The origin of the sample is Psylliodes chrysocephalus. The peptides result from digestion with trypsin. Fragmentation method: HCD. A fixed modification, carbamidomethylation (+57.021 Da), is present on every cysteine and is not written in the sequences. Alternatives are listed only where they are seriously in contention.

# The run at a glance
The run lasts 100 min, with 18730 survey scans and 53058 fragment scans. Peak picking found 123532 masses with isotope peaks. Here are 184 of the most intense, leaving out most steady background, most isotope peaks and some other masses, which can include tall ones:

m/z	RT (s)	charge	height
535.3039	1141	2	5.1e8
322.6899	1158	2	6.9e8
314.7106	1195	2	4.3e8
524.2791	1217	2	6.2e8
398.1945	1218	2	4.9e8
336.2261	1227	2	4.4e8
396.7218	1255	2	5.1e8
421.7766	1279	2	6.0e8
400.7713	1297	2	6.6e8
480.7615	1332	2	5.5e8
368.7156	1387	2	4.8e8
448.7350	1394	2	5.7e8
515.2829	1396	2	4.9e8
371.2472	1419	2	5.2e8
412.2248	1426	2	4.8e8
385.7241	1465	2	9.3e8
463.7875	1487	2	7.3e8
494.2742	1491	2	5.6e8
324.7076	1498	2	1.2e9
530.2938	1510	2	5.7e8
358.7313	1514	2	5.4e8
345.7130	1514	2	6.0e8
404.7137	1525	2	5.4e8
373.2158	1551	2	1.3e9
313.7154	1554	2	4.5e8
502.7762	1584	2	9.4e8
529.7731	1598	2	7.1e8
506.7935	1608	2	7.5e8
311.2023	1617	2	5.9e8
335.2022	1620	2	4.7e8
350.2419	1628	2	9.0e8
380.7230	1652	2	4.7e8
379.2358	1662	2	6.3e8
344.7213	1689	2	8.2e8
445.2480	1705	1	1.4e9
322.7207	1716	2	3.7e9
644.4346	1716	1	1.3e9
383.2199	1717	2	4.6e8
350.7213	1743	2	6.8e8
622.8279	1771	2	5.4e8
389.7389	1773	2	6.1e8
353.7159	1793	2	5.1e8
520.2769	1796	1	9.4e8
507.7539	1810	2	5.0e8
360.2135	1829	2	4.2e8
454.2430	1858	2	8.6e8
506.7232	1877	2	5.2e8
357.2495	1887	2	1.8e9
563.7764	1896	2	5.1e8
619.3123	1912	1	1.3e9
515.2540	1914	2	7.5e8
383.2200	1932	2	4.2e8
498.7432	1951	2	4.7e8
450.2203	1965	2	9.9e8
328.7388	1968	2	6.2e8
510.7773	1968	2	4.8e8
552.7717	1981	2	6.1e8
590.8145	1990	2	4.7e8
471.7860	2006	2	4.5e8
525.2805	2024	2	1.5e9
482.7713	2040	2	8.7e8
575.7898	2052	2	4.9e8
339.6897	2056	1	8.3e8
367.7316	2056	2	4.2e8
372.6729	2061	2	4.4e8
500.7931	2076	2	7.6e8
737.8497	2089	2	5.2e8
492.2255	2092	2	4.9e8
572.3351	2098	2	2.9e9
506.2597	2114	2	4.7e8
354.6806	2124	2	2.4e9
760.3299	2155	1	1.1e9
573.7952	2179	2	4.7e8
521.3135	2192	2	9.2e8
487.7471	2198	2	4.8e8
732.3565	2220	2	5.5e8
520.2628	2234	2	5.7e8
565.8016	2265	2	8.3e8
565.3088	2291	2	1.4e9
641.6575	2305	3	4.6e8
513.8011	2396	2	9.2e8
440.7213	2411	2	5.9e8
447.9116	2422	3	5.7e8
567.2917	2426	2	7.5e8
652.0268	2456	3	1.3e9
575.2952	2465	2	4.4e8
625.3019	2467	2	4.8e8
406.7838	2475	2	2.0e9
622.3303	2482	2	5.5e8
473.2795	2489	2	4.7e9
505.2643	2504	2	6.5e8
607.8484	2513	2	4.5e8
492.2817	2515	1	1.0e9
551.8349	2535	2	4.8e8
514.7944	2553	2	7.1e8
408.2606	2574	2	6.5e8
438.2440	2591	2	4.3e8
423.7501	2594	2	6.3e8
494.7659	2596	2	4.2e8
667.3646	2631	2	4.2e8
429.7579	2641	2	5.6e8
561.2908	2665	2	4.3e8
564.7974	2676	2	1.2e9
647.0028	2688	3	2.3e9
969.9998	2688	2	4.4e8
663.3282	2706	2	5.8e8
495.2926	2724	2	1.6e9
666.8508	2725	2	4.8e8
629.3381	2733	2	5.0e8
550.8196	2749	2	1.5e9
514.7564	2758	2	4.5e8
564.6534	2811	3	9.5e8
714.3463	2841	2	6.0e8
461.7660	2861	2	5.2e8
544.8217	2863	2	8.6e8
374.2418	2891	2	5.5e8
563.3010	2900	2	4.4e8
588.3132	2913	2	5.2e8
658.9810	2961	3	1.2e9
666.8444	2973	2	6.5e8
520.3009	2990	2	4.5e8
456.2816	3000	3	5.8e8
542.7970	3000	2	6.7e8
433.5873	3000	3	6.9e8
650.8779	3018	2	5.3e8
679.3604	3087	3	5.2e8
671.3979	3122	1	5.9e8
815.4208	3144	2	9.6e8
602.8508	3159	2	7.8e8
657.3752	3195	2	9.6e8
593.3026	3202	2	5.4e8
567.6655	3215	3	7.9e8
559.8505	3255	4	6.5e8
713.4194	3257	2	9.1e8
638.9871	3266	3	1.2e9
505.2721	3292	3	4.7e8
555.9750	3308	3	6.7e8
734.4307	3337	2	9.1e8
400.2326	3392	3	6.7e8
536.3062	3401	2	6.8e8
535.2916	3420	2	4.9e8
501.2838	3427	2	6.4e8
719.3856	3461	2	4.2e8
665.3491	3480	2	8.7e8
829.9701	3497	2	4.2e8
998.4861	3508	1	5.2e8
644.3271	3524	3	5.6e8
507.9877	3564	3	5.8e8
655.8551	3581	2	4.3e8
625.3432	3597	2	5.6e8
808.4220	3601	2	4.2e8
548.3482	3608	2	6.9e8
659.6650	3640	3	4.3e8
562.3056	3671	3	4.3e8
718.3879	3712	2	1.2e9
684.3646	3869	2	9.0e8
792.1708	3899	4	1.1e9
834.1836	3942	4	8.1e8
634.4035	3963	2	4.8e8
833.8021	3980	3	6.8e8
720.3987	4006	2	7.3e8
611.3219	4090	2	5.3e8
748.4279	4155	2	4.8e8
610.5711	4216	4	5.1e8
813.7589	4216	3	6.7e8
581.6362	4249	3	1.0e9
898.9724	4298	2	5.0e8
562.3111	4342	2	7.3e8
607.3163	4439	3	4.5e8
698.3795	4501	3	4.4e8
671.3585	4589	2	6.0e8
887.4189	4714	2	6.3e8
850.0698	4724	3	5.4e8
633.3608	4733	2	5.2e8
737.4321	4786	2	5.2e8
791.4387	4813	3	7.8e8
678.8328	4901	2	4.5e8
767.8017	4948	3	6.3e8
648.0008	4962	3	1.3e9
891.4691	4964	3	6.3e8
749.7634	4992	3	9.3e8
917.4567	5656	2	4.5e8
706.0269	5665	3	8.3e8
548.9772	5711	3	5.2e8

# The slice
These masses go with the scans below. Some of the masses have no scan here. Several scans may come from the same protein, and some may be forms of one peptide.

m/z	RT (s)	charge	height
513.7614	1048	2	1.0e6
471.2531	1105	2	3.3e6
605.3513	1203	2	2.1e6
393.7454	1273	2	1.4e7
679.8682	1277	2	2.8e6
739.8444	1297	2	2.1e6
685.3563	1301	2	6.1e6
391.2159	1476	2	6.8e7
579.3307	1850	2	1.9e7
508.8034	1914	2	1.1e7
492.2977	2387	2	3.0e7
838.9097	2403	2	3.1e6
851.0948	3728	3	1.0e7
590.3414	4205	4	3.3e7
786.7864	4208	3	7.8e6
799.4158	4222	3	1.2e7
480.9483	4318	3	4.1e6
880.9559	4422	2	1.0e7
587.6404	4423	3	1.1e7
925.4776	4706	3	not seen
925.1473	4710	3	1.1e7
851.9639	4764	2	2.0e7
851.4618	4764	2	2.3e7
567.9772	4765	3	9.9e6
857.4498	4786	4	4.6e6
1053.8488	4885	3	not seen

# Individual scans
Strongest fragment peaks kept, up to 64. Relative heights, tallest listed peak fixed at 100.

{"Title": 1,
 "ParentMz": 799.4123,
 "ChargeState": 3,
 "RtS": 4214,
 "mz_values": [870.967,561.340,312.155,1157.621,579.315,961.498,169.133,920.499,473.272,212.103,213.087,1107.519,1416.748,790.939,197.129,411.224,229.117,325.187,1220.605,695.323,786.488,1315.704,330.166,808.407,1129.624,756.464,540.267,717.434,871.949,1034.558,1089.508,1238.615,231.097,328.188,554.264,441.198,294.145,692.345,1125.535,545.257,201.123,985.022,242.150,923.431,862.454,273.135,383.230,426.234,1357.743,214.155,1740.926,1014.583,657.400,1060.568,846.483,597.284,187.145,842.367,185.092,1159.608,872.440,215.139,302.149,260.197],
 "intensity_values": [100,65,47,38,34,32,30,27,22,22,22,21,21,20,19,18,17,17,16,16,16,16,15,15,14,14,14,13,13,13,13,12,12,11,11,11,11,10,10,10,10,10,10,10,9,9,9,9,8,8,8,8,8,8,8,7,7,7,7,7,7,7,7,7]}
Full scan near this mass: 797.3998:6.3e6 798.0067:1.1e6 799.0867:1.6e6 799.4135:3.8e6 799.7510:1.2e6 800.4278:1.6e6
What each peak is: y5 = 561.340 | int PVD = 312.155 | y11 = 1157.621 | y11 2+ = 579.315 | y9 = 961.498 | b10-H2O = 1107.519 | b11-H2O = 1220.605 | b6 = 695.323 | int IDT = 330.166 | b7 = 808.407 | y7 = 717.434 | b11 = 1238.615 | int VID = 328.188 | b10-H2O 2+ = 554.264 | int PVDE = 441.198 | b10 = 1125.535 | b8 = 923.431 | a2 = 273.135 | y10 = 1060.568 | int PVDEGV = 597.284 | int PGF = 302.149 | y2 = 260.197
Candidate: NWSAHVIDTTLPVDEGVPGFLK picked at isotope +1 (confident, 99%)
From: Glutamate synthase [NADH] (PSYICH_LOCUS5645, A0A9P0GCQ0)

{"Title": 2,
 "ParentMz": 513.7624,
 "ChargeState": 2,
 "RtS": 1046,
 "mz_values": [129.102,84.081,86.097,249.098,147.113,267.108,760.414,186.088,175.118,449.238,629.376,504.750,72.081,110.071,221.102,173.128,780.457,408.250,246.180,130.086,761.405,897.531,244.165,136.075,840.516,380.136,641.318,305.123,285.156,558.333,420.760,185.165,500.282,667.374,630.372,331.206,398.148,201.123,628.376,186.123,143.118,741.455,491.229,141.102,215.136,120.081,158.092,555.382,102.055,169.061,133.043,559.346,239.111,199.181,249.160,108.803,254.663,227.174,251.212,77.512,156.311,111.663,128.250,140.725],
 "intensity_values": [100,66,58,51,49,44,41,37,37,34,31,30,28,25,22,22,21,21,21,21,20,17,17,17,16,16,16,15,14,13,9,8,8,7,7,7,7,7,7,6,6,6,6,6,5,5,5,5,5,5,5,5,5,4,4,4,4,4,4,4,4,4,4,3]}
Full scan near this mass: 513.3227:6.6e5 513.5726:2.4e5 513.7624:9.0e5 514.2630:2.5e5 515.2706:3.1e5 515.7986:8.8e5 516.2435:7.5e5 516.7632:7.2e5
What each peak is: immonium L/I = 86.097 | b2-H2O = 249.098 | b2 = 267.108 | y7 = 760.414 | y1 = 175.118 | y8 2+ = 449.238 | y6 = 629.376 | precursor-H2O 2+ = 504.750 | immonium V = 72.081 | immonium H = 110.071 | b3-H2O = 380.136 | int NLG = 285.156 | y5 = 558.333 | y3 = 331.206 | b3 = 398.148 | y1-NH3 = 158.092 | a1 = 102.055 | a2 = 239.111
Candidate: EHMANLGVR (probable, 95%)
From: Glutamate synthase [NADH] (PSYICH_LOCUS5645, A0A9P0GCQ0)
Likely interfering peptide: KGPSTPVIVK, 2+, precursor 513.32. Ions: y1 = 147.113 | b2 = 186.123 | y2 = 246.180 | y5 = 555.382 | b7 = 667.374 | b8 = 780.457 | y8 = 840.516

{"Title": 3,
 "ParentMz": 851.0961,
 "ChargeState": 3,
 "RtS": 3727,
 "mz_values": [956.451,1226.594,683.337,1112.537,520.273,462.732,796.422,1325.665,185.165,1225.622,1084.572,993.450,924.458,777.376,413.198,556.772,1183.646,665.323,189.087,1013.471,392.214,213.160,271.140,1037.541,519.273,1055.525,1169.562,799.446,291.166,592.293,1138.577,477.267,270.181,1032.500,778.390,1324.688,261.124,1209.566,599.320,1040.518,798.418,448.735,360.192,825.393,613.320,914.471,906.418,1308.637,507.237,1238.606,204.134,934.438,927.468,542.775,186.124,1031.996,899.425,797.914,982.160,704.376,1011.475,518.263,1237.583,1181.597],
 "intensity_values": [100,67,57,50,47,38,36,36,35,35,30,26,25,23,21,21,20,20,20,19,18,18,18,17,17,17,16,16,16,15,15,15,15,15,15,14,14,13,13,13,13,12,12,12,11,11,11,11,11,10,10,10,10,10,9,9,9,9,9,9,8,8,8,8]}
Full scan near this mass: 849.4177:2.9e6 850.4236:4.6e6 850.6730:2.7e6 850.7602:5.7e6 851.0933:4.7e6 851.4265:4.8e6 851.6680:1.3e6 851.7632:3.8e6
What each peak is: y9 = 956.451 | y12 = 1226.594 | y7 = 683.337 | b10 = 1112.537 | y6 = 520.273 | y8 = 796.422 | int VI-CO = 185.165 | b11 = 1225.622 | b10 2+ = 556.772 | y7-H2O = 665.323 | b2 = 189.087 | b9 = 1013.471 | y4 = 392.214 | int VI = 213.160 | int VGN = 271.140 | y10 = 1055.525 | y11 = 1169.562 | y3 = 291.166 | int IVG = 270.181 | b12 = 1324.688 | y12-NH3 = 1209.566 | b15 2+ isotope = 798.418 | b11 2+ = 613.320 | y13-NH3 = 1308.637 | b9 2+ = 507.237 | y2 = 204.134 | y2-H2O = 186.124 | b8 = 899.425 | b15 2+ = 797.914 | y22 2+ = 1181.597
Candidate: TSPFESHLNVIVGNVCLYGATSGK picked at isotope +1 (confident, 99%)
From: Glutamate synthase [NADH] (PSYICH_LOCUS5645, A0A9P0GCQ0)

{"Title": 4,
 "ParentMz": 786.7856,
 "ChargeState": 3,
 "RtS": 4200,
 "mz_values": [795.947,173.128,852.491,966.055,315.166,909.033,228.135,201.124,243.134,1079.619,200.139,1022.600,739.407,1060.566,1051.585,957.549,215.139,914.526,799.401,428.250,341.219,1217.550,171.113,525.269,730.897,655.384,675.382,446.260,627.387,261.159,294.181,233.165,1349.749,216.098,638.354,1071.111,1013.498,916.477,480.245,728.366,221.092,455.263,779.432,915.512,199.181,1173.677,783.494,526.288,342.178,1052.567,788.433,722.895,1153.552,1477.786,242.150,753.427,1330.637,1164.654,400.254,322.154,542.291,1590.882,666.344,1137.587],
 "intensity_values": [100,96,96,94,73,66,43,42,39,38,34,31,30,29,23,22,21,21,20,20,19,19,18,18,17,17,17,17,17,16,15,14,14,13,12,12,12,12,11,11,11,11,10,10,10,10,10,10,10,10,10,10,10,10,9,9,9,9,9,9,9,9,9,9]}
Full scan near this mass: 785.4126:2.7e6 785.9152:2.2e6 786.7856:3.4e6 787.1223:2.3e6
What each peak is: y14 2+ = 795.947 | a2 = 173.128 | y15 2+ = 852.491 | y17 2+ = 966.055 | b3 = 315.166 | y16 2+ = 909.033 | int LN = 228.135 | b2 = 201.124 | y19 2+ = 1079.619 | int LN-CO = 200.139 | y18 2+ = 1022.600 | y13 2+ = 739.407 | y9 = 1051.585 | y17-NH3 2+ = 957.549 | y8 = 914.526 | b4 = 428.250 | int LNL = 341.219 | b5-NH3 = 525.269 | y13-NH3 2+ = 730.897 | b6 = 655.384 | y12 2+ = 675.382 | y6 = 627.387 | y12 = 1349.749 | b6-NH3 = 638.354 | y19-NH3 2+ = 1071.111 | int LNLN = 455.263 | b14-H2O 2+ = 779.432 | y7 = 783.494 | y9 2+ = 526.288 | int NLN = 342.178 | b14 2+ = 788.433 | y13 = 1477.786 | int LQ = 242.150 | y10 = 1164.654 | a4 = 400.254 | b5 = 542.291 | y14 = 1590.882
Candidate: SLNLNLILQNALHMRPGVNIK (confident, 99%)
From: Glutamate synthase [NADH] (PSYICH_LOCUS5645, A0A9P0GCQ0)

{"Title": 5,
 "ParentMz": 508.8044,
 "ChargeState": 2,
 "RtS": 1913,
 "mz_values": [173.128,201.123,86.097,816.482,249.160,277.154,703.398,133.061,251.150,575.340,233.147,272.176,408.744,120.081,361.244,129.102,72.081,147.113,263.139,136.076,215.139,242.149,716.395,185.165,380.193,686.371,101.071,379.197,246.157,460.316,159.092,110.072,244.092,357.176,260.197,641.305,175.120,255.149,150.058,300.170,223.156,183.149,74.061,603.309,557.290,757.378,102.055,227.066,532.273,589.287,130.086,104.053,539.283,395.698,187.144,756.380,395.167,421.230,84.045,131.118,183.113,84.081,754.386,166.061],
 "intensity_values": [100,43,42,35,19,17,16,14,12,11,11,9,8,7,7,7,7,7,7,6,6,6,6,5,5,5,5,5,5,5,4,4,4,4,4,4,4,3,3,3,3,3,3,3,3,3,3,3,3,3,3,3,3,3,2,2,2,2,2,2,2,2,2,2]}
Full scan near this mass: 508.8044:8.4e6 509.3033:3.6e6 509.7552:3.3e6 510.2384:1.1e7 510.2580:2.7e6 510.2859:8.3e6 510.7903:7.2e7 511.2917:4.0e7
What each peak is: a2 = 173.128 | b2 = 201.123 | immonium L/I = 86.097 | y7 = 816.482 | y6 = 703.398 | y5 = 575.340 | y7 2+ = 408.744 | y3 = 361.244 | y1-H2O = 129.102 | immonium V = 72.081 | y1 = 147.113 | int TL = 215.139 | int IQ = 242.149 | y6-NH3 = 686.371 | immonium Q = 101.071 | y4 = 460.316 | int QD = 244.092 | int IQD = 357.176 | y2 = 260.197 | a1 = 74.061 | b5 = 557.290 | y1-NH3 = 130.086 | b5-H2O = 539.283 | int TL-CO = 187.144 | immonium Q-NH3 = 84.045 | b2-H2O = 183.113 | immonium K-NH3 = 84.081
Candidate: TVIQDVTLK (confident, 99%)
From: Glutamate synthase [NADH] (PSYICH_LOCUS5645, A0A9P0GCQ0)

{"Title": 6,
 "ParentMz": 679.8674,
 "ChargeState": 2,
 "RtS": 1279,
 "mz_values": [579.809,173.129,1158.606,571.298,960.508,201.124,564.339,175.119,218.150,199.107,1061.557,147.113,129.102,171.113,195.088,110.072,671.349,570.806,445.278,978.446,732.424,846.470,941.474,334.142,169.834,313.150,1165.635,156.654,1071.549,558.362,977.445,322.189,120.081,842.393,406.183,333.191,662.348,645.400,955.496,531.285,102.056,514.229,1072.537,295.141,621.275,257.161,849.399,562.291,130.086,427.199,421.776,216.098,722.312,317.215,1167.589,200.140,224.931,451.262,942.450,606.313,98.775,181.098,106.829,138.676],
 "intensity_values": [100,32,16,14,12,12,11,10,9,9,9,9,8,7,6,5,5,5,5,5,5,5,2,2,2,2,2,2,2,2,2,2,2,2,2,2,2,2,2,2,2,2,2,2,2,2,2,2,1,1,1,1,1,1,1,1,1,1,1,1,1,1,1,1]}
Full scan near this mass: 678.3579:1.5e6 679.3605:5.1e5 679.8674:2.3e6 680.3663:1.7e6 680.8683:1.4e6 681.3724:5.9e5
What each peak is: y12 2+ = 579.809 | a2 = 173.129 | y12 = 1158.606 | y12-NH3 2+ = 571.298 | y10 = 960.508 | b2 = 201.124 | y2 = 218.150 | int PT = 199.107 | y11 = 1061.557 | y1 = 147.113 | y1-H2O = 129.102 | int IG = 171.113 | precursor-NH3 2+ = 671.349 | y12-H2O 2+ = 570.806 | y5 = 445.278 | y8 = 732.424 | y9 = 846.470 | int PTN = 313.150 | y6 = 558.362 | y7 = 645.400 | y11 2+ = 531.285 | int PTNNS = 514.229 | int PTN-H2O = 295.141 | y1-NH3 = 130.086 | int TN = 216.098 | y3 = 317.215 | y2-H2O = 200.140 | int PT-H2O = 181.098
Candidate: TVPTNNSSIGAVAK (confident, 99%)
From: Glutamate synthase [NADH] (PSYICH_LOCUS5645, A0A9P0GCQ0)

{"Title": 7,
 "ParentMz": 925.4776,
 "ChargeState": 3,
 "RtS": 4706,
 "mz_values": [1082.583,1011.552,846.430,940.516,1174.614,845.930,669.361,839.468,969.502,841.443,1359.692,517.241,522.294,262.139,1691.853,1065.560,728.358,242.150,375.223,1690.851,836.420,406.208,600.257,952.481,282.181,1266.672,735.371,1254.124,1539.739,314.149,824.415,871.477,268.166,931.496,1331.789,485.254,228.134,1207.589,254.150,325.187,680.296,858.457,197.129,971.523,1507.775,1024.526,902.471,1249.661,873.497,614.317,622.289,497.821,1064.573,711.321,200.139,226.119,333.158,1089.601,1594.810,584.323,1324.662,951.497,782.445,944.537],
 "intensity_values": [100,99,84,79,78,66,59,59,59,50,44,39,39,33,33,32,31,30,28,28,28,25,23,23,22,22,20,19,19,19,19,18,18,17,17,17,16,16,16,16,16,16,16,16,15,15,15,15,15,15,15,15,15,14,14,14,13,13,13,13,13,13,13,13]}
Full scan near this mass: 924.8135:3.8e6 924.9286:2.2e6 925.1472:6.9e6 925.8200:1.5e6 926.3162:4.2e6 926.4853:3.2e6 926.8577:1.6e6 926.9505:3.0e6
What each peak is: b9 = 1082.583 | y9 = 1011.552 | y15 2+ isotope = 846.430 | y8 = 940.516 | y10 = 1174.614 | y15 2+ = 845.930 | y5 = 669.361 | y7 = 839.468 | b8 = 969.502 | b7 = 841.443 | y12 = 1359.692 | int PSFGQ = 517.241 | y4 = 522.294 | y2 = 262.139 | y15 isotope = 1691.853 | b9-NH3 = 1065.560 | b6 = 728.358 | int IQ = 242.150 | y3 = 375.223 | y15 = 1690.851 | b8-NH3 = 952.481 | b11 = 1266.672 | b7-NH3 = 824.415 | b8 2+ = 485.254 | int NI = 228.134 | y16 2+ = 902.471 | b5 = 614.317 | b9-H2O = 1064.573 | int NI-CO = 200.139 | int FGQ = 333.158 | b8-H2O = 951.497 | y6 = 782.445
Candidate: LKDEQNIQLPSFGQYATGIFFLDK picked at isotope +2 (confident, 99%)
From: Glutamate synthase [NADH] (PSYICH_LOCUS5645, A0A9P0GCQ0)

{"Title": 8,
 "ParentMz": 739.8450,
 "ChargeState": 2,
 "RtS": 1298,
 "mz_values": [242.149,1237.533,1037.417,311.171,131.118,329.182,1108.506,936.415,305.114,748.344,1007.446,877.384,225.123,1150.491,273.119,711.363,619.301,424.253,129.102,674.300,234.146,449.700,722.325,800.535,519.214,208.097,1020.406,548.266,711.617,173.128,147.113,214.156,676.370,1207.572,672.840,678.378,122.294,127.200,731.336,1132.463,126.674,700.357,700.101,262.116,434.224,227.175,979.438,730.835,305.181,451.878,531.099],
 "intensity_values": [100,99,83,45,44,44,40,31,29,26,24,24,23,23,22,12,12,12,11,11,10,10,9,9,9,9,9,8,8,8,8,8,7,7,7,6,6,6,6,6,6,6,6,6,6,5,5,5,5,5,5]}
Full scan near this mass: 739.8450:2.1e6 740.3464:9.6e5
What each peak is: b2 = 242.149 | y11 = 1237.533 | y9 = 1037.417 | b3-H2O = 311.171 | b3 = 329.182 | y7 = 748.344 | y8 = 877.384 | b2-NH3 = 225.123 | y6 = 619.301 | b4-H2O = 424.253 | y1-H2O = 129.102 | y12-H2O 2+ = 674.300 | y2 = 234.146 | y9 2+ = 519.214 | y5 = 548.266 | y1 = 147.113 | a2 = 214.156 | b6 = 731.336 | y4 = 434.224 | precursor-H2O 2+ = 730.835 | y3 = 305.181
Candidate: LQSICEEANEASK (confident, 99%)
From: Glutamate synthase [NADH] (PSYICH_LOCUS5645, A0A9P0GCQ0)

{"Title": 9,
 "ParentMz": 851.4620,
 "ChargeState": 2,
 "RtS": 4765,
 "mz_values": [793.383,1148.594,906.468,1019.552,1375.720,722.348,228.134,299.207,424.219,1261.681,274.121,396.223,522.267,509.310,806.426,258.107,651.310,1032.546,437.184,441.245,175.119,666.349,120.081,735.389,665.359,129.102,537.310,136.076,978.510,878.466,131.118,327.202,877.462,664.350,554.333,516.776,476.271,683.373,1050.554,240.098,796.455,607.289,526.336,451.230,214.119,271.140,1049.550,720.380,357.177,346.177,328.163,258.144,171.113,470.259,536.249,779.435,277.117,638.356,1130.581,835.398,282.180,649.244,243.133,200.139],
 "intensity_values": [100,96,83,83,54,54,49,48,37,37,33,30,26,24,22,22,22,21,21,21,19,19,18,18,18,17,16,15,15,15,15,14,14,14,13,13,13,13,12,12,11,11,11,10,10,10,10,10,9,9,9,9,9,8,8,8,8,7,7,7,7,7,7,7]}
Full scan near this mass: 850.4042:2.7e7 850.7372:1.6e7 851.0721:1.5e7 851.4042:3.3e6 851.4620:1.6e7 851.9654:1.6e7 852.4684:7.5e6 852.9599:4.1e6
What each peak is: y7 = 793.383 | y10 = 1148.594 | y8 = 906.468 | y9 = 1019.552 | y12 = 1375.720 | y6 = 722.348 | b3 = 228.134 | a4 = 299.207 | b5-NH3 = 424.219 | y11 = 1261.681 | y4 = 522.267 | y5 = 651.310 | b5 = 441.245 | y1 = 175.119 | b7-NH3 = 666.349 | immonium F = 120.081 | b7-H2O = 665.359 | b4 = 327.202 | b6 = 554.333 | b7 = 683.373 | b8 = 796.455 | a6 = 526.336 | y3 = 451.230 | int VN = 214.119 | int GVN = 271.140 | int NLE = 357.177 | int GGVN = 328.163 | b2 = 171.113 | int NLEL = 470.259 | b8-NH3 = 779.435 | int FE = 277.117 | y10-H2O = 1130.581 | int LE = 243.133 | a3 = 200.139
Candidate: LGGVNLELLAAEAFER (confident, 99%)
From: Glutamate synthase [NADH] (PSYICH_LOCUS5645, A0A9P0GCQ0)
Likely interfering peptide: LCYVALDFEQEMATAAASTSLEK, 3+, precursor 850.07. Ions: b2 = 274.121 | b3 = 437.184 | y4 = 476.271 | b5 = 607.289 | y6 = 664.350 | b6 = 720.380 | y7 = 735.389 | y8 = 806.426 | b7 = 835.398 | y9 = 877.462 | y10 = 978.510 | y11 = 1049.550

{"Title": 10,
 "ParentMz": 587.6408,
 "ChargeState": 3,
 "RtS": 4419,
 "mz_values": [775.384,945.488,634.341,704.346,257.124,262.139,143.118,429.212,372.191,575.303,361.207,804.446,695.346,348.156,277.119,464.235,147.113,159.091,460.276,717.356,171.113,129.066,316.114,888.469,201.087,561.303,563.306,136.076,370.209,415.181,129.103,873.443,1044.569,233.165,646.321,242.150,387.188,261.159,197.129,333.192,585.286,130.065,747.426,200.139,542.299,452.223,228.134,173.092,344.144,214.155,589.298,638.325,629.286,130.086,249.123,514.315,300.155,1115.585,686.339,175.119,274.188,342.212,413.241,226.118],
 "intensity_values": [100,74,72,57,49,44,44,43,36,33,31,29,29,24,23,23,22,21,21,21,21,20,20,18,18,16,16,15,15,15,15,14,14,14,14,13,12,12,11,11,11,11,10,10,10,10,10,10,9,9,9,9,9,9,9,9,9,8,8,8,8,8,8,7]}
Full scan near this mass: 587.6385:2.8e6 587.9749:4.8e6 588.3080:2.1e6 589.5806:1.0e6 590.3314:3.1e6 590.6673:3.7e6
What each peak is: y7 = 775.384 | y9 = 945.488 | y6 = 704.346 | b3 = 257.124 | y2 = 262.139 | int AV-CO = 143.118 | y5 = 575.303 | y3 = 361.207 | int FEA = 348.156 | int FE = 277.119 | y1 = 147.113 | y4 = 460.276 | b7 = 717.356 | int AV = 171.113 | b2 = 129.066 | int AED = 316.114 | y8 = 888.469 | int EA = 201.087 | b4 = 370.209 | int AEDV = 415.181 | y1-H2O = 129.103 | b9 = 873.443 | int IF-CO = 233.165 | b6 = 646.321 | int QI = 242.150 | int IF = 261.159 | int AVG = 228.134 | int EA-CO = 173.092 | int EDV = 344.144 | int QI-CO = 214.155 | y1-NH3 = 130.086 | int FE-CO = 249.123 | int EAV = 300.155 | y11 = 1115.585 | y6-H2O = 686.339 | a4 = 342.212
Candidate: GAQIFEAVGLAEDVVDK (confident, 99%)
From: Glutamate synthase [NADH] (PSYICH_LOCUS5645, A0A9P0GCQ0)

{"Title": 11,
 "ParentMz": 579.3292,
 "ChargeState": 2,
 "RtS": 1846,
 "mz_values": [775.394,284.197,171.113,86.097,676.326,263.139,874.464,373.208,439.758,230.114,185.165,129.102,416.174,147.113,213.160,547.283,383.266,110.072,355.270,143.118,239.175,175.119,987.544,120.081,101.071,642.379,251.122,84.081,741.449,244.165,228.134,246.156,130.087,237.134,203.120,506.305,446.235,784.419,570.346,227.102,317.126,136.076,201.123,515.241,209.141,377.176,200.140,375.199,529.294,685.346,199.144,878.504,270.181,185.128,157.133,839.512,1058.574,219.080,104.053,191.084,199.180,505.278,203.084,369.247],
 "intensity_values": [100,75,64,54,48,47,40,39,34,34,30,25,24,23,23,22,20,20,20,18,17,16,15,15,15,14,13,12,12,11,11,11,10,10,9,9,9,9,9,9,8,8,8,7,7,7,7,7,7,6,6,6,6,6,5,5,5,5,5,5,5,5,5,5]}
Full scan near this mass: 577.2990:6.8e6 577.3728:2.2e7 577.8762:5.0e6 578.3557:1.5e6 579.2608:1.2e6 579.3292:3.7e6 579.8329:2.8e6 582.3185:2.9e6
What each peak is: y7 = 775.394 | b3 = 284.197 | b2 = 171.113 | immonium L/I = 86.097 | y6 = 676.326 | y8 = 874.464 | int LV-CO = 185.165 | int LV = 213.160 | y5 = 547.283 | b4 = 383.266 | a4 = 355.270 | a2 = 143.118 | y1 = 175.119 | y9 = 987.544 | y2 = 246.156 | y4 = 446.235 | y3 = 375.199 | int VV = 199.144 | int AL = 185.128 | int AL-CO = 157.133 | y10 = 1058.574
Candidate: VALVVETAEAR (confident, 99%)
From: Glutamate synthase [NADH] (PSYICH_LOCUS5645, A0A9P0GCQ0)

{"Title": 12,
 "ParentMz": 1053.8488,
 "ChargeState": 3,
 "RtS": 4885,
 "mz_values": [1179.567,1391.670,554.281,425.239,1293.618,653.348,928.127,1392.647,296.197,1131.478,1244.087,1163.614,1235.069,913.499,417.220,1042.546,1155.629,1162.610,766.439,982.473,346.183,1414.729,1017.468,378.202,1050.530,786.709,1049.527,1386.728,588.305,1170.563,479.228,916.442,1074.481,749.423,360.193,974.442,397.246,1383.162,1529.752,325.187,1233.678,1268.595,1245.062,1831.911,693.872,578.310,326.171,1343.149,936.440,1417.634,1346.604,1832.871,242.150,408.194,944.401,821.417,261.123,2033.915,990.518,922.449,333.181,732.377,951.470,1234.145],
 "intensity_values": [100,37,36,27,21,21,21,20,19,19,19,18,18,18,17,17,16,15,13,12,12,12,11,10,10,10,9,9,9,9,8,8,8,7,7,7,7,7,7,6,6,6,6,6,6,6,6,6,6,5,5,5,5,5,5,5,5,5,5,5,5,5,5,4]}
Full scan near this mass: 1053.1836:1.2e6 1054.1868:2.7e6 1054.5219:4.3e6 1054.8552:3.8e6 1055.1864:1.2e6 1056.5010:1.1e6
What each peak is: y22 2+ = 1179.567 | y26 2+ = 1391.670 | y5 = 554.281 | int PVVE = 425.239 | y24 2+ = 1293.618 | y6 = 653.348 | y26 3+ = 928.127 | int PVV = 296.197 | y23 2+ = 1244.087 | y23-H2O 2+ = 1235.069 | y8 = 913.499 | y4 = 417.220 | y9 = 1042.546 | y10 = 1155.629 | y7 = 766.439 | y27 3+ = 982.473 | y3 = 346.183 | y12 = 1414.729 | y19 2+ = 1017.468 | b3 = 378.202 | y22-H2O 2+ = 1170.563 | y17 2+ = 916.442 | b3-H2O = 360.193 | y26-NH3 2+ = 1383.162 | y13 = 1529.752 | int PNL = 325.187 | y10 2+ = 578.310 | int VEP = 326.171 | y25 2+ = 1343.149 | int YP = 261.123 | y19 = 2033.915
Candidate: TLYPVVEPNLSDSGSADCVLEFLVHAGNR (confident, 99%)
From: Glutamate synthase [NADH] (PSYICH_LOCUS5645, A0A9P0GCQ0)

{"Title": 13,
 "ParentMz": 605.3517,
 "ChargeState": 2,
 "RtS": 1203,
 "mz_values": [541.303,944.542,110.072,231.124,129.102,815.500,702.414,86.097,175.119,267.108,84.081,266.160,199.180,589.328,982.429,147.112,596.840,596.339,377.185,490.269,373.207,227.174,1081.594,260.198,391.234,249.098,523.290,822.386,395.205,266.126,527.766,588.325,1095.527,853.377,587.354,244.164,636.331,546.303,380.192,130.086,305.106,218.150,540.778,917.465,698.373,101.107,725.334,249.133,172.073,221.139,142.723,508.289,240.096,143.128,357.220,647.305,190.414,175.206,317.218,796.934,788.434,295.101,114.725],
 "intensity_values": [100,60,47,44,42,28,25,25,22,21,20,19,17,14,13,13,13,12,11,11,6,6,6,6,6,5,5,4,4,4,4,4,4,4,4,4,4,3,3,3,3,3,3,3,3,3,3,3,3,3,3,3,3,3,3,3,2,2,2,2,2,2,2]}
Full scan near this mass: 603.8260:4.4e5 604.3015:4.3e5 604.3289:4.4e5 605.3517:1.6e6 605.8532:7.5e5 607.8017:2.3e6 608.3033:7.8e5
What each peak is: y9 2+ = 541.303 | y8 = 944.542 | immonium H = 110.072 | y7 = 815.500 | y6 = 702.414 | immonium L/I = 86.097 | y1 = 175.119 | int HE = 267.108 | immonium K-NH3 = 84.081 | b2 = 266.160 | int II-CO = 199.180 | y5 = 589.328 | precursor-NH3 2+ = 596.840 | precursor-H2O 2+ = 596.339 | y3 = 377.185 | y4 = 490.269 | int II = 227.174 | y9 = 1081.594 | int HE-H2O = 249.098 | b3 = 395.205 | int HEI = 380.192 | a1 = 101.107 | b2-NH3 = 249.133 | b4 = 508.289
Candidate: KHEIIVLSDR (confident, 99%)
From: Glutamate synthase [NADH] (PSYICH_LOCUS5645, A0A9P0GCQ0)

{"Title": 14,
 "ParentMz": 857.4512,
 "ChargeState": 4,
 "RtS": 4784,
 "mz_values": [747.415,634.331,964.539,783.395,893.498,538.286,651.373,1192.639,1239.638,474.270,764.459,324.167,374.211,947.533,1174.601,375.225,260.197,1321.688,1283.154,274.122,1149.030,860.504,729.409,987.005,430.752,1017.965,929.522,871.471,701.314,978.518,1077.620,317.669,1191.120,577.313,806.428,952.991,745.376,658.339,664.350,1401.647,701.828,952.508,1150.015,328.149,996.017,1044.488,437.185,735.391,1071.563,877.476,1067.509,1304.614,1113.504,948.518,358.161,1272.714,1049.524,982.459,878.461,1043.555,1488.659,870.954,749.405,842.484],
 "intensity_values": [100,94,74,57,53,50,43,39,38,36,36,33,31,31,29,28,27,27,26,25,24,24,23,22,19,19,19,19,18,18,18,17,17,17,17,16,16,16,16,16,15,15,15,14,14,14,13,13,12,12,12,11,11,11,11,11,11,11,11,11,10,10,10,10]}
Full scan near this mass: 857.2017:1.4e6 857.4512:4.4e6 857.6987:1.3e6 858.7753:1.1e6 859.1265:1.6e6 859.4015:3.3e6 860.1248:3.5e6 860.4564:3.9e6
What each peak is: b8 = 747.415 | b7 = 634.331 | y8 = 964.539 | b22 3+ = 783.395 | y7 = 893.498 | y4 = 538.286 | y5 = 651.373 | y10 = 1192.639 | y21 2+ = 1239.638 | b10 2+ = 474.270 | y6 = 764.459 | b3 = 324.167 | b8 2+ = 374.211 | b10 = 947.533 | b22 2+ = 1174.601 | y3 = 375.225 | y2 = 260.197 | y11 = 1321.688 | y22 2+ = 1283.154 | b9 = 860.504 | b8-H2O = 729.409 | b19-H2O 2+ = 987.005 | b9 2+ = 430.752 | b10-H2O = 929.522 | y9 = 1077.620 | b7 2+ = 317.669 | y20 2+ = 1191.120 | b6 = 577.313 | b19 3+ = 664.350 | b18 2+ = 952.508 | b19 2+ = 996.017 | int IED = 358.161 | b20-H2O 2+ = 1043.555 | b17 2+ = 870.954 | b9-H2O = 842.484
Candidate: HSVPGVGLISPPPHHDIYSIEDLAELIYDLK picked at isotope +2 (confident, 99%)
From: Glutamate synthase [NADH] (PSYICH_LOCUS5645, A0A9P0GCQ0)

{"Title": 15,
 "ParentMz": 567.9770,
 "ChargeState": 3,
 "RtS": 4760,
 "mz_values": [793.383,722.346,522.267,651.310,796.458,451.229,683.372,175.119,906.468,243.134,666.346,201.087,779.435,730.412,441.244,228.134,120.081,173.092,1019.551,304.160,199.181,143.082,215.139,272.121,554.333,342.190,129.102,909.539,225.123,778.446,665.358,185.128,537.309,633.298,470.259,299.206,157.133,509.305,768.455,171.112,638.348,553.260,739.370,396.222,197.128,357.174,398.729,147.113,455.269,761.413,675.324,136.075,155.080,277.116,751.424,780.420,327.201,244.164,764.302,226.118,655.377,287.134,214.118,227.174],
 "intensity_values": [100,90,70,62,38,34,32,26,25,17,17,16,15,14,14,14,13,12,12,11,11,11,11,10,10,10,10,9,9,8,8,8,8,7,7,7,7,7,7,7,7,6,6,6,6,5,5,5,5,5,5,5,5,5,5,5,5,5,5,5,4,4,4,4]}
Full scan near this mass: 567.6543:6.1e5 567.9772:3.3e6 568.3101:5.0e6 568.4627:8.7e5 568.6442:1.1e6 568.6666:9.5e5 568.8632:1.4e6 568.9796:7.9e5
Same neutral mass as scan 9, at another charge and at about the same time. Recurring here: that scan's y1, y3, y4, y5, y6, y7, y8 and y9.
What each peak is: y7 = 793.383 | y6 = 722.346 | y4 = 522.267 | y5 = 651.310 | b8 = 796.458 | y3 = 451.229 | b7 = 683.372 | y1 = 175.119 | y8 = 906.468 | int LE = 243.134 | b7-NH3 = 666.346 | int AE = 201.087 | b8-NH3 = 779.435 | b5 = 441.244 | b3 = 228.134 | immonium F = 120.081 | int AE-CO = 173.092 | y9 = 1019.551 | y2 = 304.160 | int LL-CO = 199.181 | int AA = 143.082 | int LE-CO = 215.139 | int AAE = 272.121 | b6 = 554.333 | b9 = 909.539 | int LE-H2O = 225.123 | b8-H2O = 778.446 | b7-H2O = 665.358 | int LA = 185.128 | y5-H2O = 633.298 | int NLEL = 470.259 | a4 = 299.206 | int LA-CO = 157.133 | a8 = 768.455 | b2 = 171.112 | int NLE = 357.174 | int FE = 277.116 | b4 = 327.201 | y3 2+ = 226.118 | a7 = 655.377 | y2-NH3 = 287.134 | int VN = 214.118 | int LL = 227.174
Candidate: LGGVNLELLAAEAFER (confident, 99%)
From: Glutamate synthase [NADH] (PSYICH_LOCUS5645, A0A9P0GCQ0)

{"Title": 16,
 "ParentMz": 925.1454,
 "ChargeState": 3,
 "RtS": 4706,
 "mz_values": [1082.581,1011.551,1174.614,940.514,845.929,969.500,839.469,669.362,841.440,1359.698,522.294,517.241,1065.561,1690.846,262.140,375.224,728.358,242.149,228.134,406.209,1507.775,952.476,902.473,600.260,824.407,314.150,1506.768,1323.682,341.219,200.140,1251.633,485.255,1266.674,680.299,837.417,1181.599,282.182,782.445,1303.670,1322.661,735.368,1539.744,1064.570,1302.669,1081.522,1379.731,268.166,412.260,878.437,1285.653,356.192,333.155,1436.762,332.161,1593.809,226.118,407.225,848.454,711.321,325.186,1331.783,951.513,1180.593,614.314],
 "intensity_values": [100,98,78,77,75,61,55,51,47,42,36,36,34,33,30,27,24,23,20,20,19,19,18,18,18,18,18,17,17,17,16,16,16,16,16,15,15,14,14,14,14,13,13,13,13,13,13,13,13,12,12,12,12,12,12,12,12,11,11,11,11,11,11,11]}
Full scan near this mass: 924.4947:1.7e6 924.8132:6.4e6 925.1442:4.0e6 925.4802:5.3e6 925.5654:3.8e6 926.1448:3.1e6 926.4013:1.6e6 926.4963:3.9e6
What each peak is: b9 = 1082.581 | y9 = 1011.551 | y10 = 1174.614 | y8 = 940.514 | y15 2+ = 845.929 | b8 = 969.500 | y7 = 839.469 | y5 = 669.362 | b7 = 841.440 | y12 = 1359.698 | y4 = 522.294 | int PSFGQ = 517.241 | b9-NH3 = 1065.561 | y15 = 1690.846 | y2 = 262.140 | y3 = 375.224 | b6 = 728.358 | int IQ = 242.149 | int NI = 228.134 | y13 isotope = 1507.775 | b8-NH3 = 952.476 | y16 2+ = 902.473 | b7-NH3 = 824.407 | int PSF-H2O = 314.150 | y13 = 1506.768 | int NI-CO = 200.140 | b8 2+ = 485.255 | b11 = 1266.674 | int PSFGQY = 680.299 | y15-NH3 2+ = 837.417 | y6 = 782.445 | y11 isotope = 1303.670 | b9-H2O = 1064.570 | y11 = 1302.669 | y11-NH3 = 1285.653 | int QNI = 356.192 | int FGQ = 333.155 | int PSF = 332.161 | y14 = 1593.809 | b5 = 614.314
Candidate: LKDEQNIQLPSFGQYATGIFFLDK picked at isotope +1 (confident, 99%)
From: Glutamate synthase [NADH] (PSYICH_LOCUS5645, A0A9P0GCQ0)

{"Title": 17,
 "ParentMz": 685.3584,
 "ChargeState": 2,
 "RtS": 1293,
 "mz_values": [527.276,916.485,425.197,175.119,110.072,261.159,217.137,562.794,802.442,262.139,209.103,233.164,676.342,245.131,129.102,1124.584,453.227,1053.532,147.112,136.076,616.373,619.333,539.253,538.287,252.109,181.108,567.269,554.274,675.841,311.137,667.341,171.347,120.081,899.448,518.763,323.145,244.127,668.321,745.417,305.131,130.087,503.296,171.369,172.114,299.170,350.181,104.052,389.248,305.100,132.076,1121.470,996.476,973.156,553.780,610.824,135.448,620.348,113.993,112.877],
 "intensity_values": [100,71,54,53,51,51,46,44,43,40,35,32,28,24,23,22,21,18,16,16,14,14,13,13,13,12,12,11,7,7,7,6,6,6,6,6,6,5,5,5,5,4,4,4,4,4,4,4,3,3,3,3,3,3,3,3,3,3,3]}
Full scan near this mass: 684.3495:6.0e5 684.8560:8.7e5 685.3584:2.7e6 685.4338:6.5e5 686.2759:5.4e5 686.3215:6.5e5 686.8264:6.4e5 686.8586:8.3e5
What each peak is: y9 2+ = 527.276 | y8 = 916.485 | b8-NH3 2+ = 425.197 | y1 = 175.119 | immonium H = 110.072 | a2 = 217.137 | y10 2+ = 562.794 | y7 = 802.442 | int AH = 209.103 | precursor-NH3 2+ = 676.342 | b2 = 245.131 | y10 = 1124.584 | b4 = 453.227 | y9 = 1053.532 | y5 = 616.373 | y11 2+ = 619.333 | int HN = 252.109 | int AH-CO = 181.108 | b5 = 567.269 | y10-NH3 2+ = 554.274 | precursor-H2O 2+ = 675.841 | y8-NH3 = 899.448 | y9-NH3 2+ = 518.763 | int AHN = 323.145 | y6 = 745.417 | y4 = 503.296 | immonium M = 104.052 | y3 = 389.248 | y10-H2O 2+ = 553.780 | y11-NH3 2+ = 610.824
Candidate: MLAHNGEINTLR picked at isotope +1 (confident, 99%)
From: Glutamate synthase [NADH] (PSYICH_LOCUS5645, A0A9P0GCQ0)

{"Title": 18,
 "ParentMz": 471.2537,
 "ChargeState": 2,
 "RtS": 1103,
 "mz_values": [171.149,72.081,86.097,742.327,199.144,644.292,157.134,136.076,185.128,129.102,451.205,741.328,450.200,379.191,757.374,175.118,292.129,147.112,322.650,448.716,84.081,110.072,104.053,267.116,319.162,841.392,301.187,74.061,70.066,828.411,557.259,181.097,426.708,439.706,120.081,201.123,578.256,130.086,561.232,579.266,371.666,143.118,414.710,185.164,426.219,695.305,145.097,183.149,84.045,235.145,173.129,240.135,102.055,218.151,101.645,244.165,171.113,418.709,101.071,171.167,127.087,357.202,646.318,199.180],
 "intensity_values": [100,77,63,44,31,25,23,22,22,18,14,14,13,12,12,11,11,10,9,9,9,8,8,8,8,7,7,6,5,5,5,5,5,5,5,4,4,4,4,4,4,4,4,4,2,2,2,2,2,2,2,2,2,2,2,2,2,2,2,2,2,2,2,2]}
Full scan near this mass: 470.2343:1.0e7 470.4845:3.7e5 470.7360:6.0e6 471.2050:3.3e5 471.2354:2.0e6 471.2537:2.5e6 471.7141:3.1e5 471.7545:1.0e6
What each peak is: immonium L/I = 86.097 | y5 = 644.292 | a2 = 157.134 | b2 = 185.128 | y6 2+ = 379.191 | y6 = 757.374 | y1 = 175.118 | y5 2+ = 322.650 | immonium H = 110.072 | immonium M = 104.053 | y7 = 828.411 | y4 = 557.259 | y7 2+ = 414.710 | y3 = 426.219
Candidate: LAISMNHR (confident, 99%)
From: Glutamate synthase [NADH] (PSYICH_LOCUS5645, A0A9P0GCQ0)

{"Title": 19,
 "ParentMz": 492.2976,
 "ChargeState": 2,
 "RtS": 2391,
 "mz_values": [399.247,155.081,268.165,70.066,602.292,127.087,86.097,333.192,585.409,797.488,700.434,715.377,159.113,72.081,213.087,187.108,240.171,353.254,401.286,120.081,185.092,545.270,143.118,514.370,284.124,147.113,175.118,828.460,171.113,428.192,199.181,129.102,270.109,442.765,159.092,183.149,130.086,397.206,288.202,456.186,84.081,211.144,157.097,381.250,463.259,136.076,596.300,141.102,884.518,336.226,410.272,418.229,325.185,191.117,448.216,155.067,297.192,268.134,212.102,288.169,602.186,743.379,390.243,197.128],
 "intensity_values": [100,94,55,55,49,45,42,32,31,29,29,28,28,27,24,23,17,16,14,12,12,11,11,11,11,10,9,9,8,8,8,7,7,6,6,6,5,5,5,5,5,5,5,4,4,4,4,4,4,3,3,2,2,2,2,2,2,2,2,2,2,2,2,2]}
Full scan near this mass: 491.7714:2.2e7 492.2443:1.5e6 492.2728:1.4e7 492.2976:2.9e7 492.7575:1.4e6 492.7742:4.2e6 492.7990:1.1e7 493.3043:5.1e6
What each peak is: y7 2+ = 399.247 | immonium P = 70.066 | immonium L/I = 86.097 | y5 = 585.409 | y7 = 797.488 | y6 = 700.434 | a2 = 159.113 | immonium V = 72.081 | int PD = 213.087 | b2 = 187.108 | y3 = 401.286 | int SP = 185.092 | y4 = 514.370 | int PDA = 284.124 | y1 = 175.118 | y8 2+ = 442.765 | int PDAL = 397.206 | y2 = 288.202 | int SP-CO = 157.097 | y8 = 884.518 | y7-H2O 2+ = 390.243
Candidate: VSPDALIIR (confident, 99%)
From: Glutamate synthase [NADH] (PSYICH_LOCUS5645, A0A9P0GCQ0)

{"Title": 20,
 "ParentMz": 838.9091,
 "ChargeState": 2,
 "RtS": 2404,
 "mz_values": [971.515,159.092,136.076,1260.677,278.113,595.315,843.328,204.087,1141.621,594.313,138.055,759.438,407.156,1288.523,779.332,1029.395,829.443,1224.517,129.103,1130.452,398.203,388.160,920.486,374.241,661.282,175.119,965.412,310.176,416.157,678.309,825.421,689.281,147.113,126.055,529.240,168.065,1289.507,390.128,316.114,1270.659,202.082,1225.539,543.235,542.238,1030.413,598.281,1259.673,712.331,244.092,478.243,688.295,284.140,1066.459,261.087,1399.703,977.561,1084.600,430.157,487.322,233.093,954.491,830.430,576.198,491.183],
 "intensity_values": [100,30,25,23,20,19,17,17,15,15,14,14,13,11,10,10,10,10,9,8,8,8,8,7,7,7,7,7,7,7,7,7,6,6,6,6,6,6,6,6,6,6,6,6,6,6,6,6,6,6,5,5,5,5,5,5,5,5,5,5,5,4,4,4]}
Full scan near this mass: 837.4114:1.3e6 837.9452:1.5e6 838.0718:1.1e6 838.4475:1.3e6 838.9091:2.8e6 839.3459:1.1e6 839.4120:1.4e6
What each peak is: y9 = 971.515 | immonium Y = 136.076 | b2 = 278.113 | y11 = 1141.621 | y7 = 759.438 | b3 = 407.156 | y1-H2O = 129.103 | y3 = 374.241 | b6-NH3 = 689.281 | y1 = 147.113 | b3-NH3 = 390.128 | int EEG = 316.114 | y12 = 1270.659 | int PDGSQI = 598.281 | b6-H2O = 688.295 | b2-NH3 = 261.087 | y13 = 1399.703 | y10 = 1084.600 | int NEEG = 430.157 | y4 = 487.322 | y9-NH3 = 954.491 | b5-NH3 = 576.198
Candidate: YNEEGLPDGSQINIK (confident, 99%)
From: Glutamate synthase [NADH] (PSYICH_LOCUS5645, A0A9P0GCQ0)

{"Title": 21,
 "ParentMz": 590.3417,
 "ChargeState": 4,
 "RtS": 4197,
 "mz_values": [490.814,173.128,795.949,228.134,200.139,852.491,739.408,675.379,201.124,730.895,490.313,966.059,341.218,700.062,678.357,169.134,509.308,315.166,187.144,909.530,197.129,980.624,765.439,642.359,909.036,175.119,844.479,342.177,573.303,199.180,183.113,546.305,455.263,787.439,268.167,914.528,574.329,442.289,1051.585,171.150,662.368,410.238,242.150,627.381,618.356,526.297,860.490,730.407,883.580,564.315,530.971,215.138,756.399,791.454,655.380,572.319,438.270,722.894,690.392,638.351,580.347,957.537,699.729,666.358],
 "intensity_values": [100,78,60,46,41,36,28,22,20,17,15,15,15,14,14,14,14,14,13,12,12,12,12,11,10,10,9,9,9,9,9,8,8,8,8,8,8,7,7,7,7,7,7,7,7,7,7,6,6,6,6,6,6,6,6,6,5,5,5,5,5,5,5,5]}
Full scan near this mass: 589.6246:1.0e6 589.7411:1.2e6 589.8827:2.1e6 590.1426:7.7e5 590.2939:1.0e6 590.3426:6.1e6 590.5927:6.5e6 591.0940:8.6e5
Same neutral mass as scan 4, in a different charge state and at about the same time. Recurring here: that scan's y9, y9 2+, y12 2+, y13 2+, y14 2+, y15 2+, y16 2+ and y17 2+.
What each peak is: a2 = 173.128 | y14 2+ = 795.949 | int LN = 228.134 | int LN-CO = 200.139 | y15 2+ = 852.491 | y13 2+ = 739.408 | y12 2+ = 675.379 | b2 = 201.124 | y13-NH3 2+ = 730.895 | y17 2+ = 966.059 | int LNL = 341.218 | b3 = 315.166 | y16 2+ isotope = 909.530 | y16 2+ = 909.036 | int NLN = 342.177 | b2-H2O = 183.113 | int LNLN = 455.263 | y14-NH3 2+ = 787.439 | y8 = 914.528 | y10-NH3 2+ = 574.329 | y9 = 1051.585 | b18 3+ = 662.368 | b4-H2O = 410.238 | int LQ = 242.150 | y6 = 627.381 | y11 2+ = 618.356 | y9 2+ = 526.297 | y14 3+ = 530.971 | b6 = 655.380 | b6-NH3 = 638.351 | y17-NH3 2+ = 957.537
Candidate: SLNLNLILQNALHMRPGVNIK (confident, 99%)
From: Glutamate synthase [NADH] (PSYICH_LOCUS5645, A0A9P0GCQ0)

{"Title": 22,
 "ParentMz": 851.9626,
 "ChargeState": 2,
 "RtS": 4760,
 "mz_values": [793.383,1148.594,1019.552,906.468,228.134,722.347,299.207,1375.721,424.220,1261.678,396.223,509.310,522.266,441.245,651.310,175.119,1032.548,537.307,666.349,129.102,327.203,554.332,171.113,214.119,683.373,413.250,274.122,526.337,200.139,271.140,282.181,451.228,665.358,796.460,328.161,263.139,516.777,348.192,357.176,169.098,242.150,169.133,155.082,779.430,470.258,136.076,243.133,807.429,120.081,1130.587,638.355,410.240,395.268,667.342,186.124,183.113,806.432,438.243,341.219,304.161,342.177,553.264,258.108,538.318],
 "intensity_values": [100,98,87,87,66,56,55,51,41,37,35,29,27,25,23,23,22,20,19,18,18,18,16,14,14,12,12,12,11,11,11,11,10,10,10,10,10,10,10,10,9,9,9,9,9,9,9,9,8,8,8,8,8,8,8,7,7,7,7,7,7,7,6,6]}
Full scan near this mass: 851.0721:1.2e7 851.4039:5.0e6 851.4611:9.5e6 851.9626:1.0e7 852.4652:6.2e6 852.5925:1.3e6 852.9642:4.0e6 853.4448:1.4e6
What each peak is: y7 = 793.383 | y10 = 1148.594 | y9 = 1019.552 | y8 = 906.468 | b3 = 228.134 | y6 = 722.347 | a4 = 299.207 | y12 = 1375.721 | b5-NH3 = 424.220 | y11 = 1261.678 | y4 = 522.266 | b5 = 441.245 | y5 = 651.310 | y1 = 175.119 | b6-NH3 = 537.307 | b7-NH3 = 666.349 | b4 = 327.203 | b6 = 554.332 | b2 = 171.113 | int VN = 214.119 | b7 = 683.373 | a5 = 413.250 | a6 = 526.337 | a3 = 200.139 | int GVN = 271.140 | y3 = 451.228 | b7-H2O = 665.358 | b8 = 796.460 | int GGVN = 328.161 | int NLE = 357.176 | b8-NH3 = 779.430 | int NLEL = 470.258 | int LE = 243.133 | immonium F = 120.081 | y10-H2O = 1130.587 | int VN-CO = 186.124 | y2 = 304.161
Candidate: LGGVNLELLAAEAFER picked at isotope +1 (confident, 99%)
From: Glutamate synthase [NADH] (PSYICH_LOCUS5645, A0A9P0GCQ0)

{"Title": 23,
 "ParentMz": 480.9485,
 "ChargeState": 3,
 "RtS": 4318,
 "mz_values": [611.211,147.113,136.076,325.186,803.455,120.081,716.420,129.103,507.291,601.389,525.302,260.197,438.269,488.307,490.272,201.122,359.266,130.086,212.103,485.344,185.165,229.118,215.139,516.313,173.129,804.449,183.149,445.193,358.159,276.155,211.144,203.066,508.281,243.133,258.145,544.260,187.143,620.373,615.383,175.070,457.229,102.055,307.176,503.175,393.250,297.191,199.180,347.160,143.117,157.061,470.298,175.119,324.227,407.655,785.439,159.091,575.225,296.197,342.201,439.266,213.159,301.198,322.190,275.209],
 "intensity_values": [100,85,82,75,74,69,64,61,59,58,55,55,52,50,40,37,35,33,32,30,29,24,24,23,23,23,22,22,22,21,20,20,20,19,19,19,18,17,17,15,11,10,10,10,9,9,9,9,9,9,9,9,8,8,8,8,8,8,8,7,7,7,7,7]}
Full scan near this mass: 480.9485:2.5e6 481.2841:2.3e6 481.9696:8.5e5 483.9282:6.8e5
What each peak is: y1 = 147.113 | b3 = 325.186 | y7 = 803.455 | y6 = 716.420 | y1-H2O = 129.103 | b5-H2O = 507.291 | y5 = 601.389 | b5 = 525.302 | y2 = 260.197 | b4 = 438.269 | y4 = 488.307 | int IS = 201.122 | y3 = 359.266 | y1-NH3 = 130.086 | b2 = 212.103 | int VL-CO = 185.165 | int DL = 229.118 | int LE-CO = 215.139 | int IS-CO = 173.129 | int PI-CO = 183.149 | int SDLE = 445.193 | int DLE = 358.159 | int PI = 211.144 | int SD = 203.066 | b5-NH3 = 508.281 | int LE = 243.133 | b6-H2O = 620.373 | int SD-CO = 175.070 | int DLEV = 457.229 | immonium E = 102.055 | b3-H2O = 307.176 | a3 = 297.191 | y4-H2O = 470.298 | int PII = 324.227 | y7-H2O = 785.439 | int LEV = 342.201 | int VL = 213.159 | y5 2+ = 301.198
Candidate: NPIISISDLEVLK (confident, 99%)
From: Glutamate synthase [NADH] (PSYICH_LOCUS5645, A0A9P0GCQ0)

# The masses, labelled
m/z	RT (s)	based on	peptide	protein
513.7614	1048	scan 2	EHMANLGVR	Glutamate synthase [NADH] (A0A9P0GCQ0)
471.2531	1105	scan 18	LAISMNHR	Glutamate synthase [NADH] (A0A9P0GCQ0)
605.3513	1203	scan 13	KHEIIVLSDR	Glutamate synthase [NADH] (A0A9P0GCQ0)
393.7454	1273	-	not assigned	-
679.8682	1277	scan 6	TVPTNNSSIGAVAK	Glutamate synthase [NADH] (A0A9P0GCQ0)
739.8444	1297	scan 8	LQSICEEANEASK	Glutamate synthase [NADH] (A0A9P0GCQ0)
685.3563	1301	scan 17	MLAHNGEINTLR picked at isotope +1	Glutamate synthase [NADH] (A0A9P0GCQ0)
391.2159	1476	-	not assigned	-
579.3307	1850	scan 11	VALVVETAEAR	Glutamate synthase [NADH] (A0A9P0GCQ0)
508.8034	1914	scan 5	TVIQDVTLK	Glutamate synthase [NADH] (A0A9P0GCQ0)
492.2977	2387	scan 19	VSPDALIIR	Glutamate synthase [NADH] (A0A9P0GCQ0)
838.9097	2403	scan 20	YNEEGLPDGSQINIK	Glutamate synthase [NADH] (A0A9P0GCQ0)
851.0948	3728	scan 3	TSPFESHLNVIVGNVCLYGATSGK picked at isotope +1	Glutamate synthase [NADH] (A0A9P0GCQ0)
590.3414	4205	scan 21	SLNLNLILQNALHMRPGVNIK	Glutamate synthase [NADH] (A0A9P0GCQ0)
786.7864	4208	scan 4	SLNLNLILQNALHMRPGVNIK	Glutamate synthase [NADH] (A0A9P0GCQ0)
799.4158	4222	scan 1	NWSAHVIDTTLPVDEGVPGFLK picked at isotope +1	Glutamate synthase [NADH] (A0A9P0GCQ0)
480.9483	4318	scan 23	NPIISISDLEVLK	Glutamate synthase [NADH] (A0A9P0GCQ0)
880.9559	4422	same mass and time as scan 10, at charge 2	GAQIFEAVGLAEDVVDK	Glutamate synthase [NADH] (A0A9P0GCQ0)
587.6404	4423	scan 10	GAQIFEAVGLAEDVVDK	Glutamate synthase [NADH] (A0A9P0GCQ0)
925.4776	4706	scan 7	LKDEQNIQLPSFGQYATGIFFLDK picked at isotope +2	Glutamate synthase [NADH] (A0A9P0GCQ0)
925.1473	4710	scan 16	LKDEQNIQLPSFGQYATGIFFLDK picked at isotope +1	Glutamate synthase [NADH] (A0A9P0GCQ0)
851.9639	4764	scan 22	LGGVNLELLAAEAFER picked at isotope +1	Glutamate synthase [NADH] (A0A9P0GCQ0)
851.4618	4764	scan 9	LGGVNLELLAAEAFER	Glutamate synthase [NADH] (A0A9P0GCQ0)
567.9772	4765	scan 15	LGGVNLELLAAEAFER	Glutamate synthase [NADH] (A0A9P0GCQ0)
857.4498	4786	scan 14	HSVPGVGLISPPPHHDIYSIEDLAELIYDLK picked at isotope +2	Glutamate synthase [NADH] (A0A9P0GCQ0)
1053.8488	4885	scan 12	TLYPVVEPNLSDSGSADCVLEFLVHAGNR	Glutamate synthase [NADH] (A0A9P0GCQ0)

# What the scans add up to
- Scans 1, 2, 3, 4, 5, 6, 7, 8, 9, 10, 11, 12, 13, 14, 15, 16, 17, 18, 19, 20, 21, 22 and 23: 19 peptides of Glutamate synthase [NADH] (PSYICH_LOCUS5645, A0A9P0GCQ0). These scans cover residues 46-53, 81-104, 130-143, 247-258, 282-310, 420-428, 571-583, 589-610, 612-634, 665-675, 747-763, 772-787, 794-802, 983-1013, 1173-1181, 1205-1225, 1283-1297 and 1342-1365 of its 2038 residues.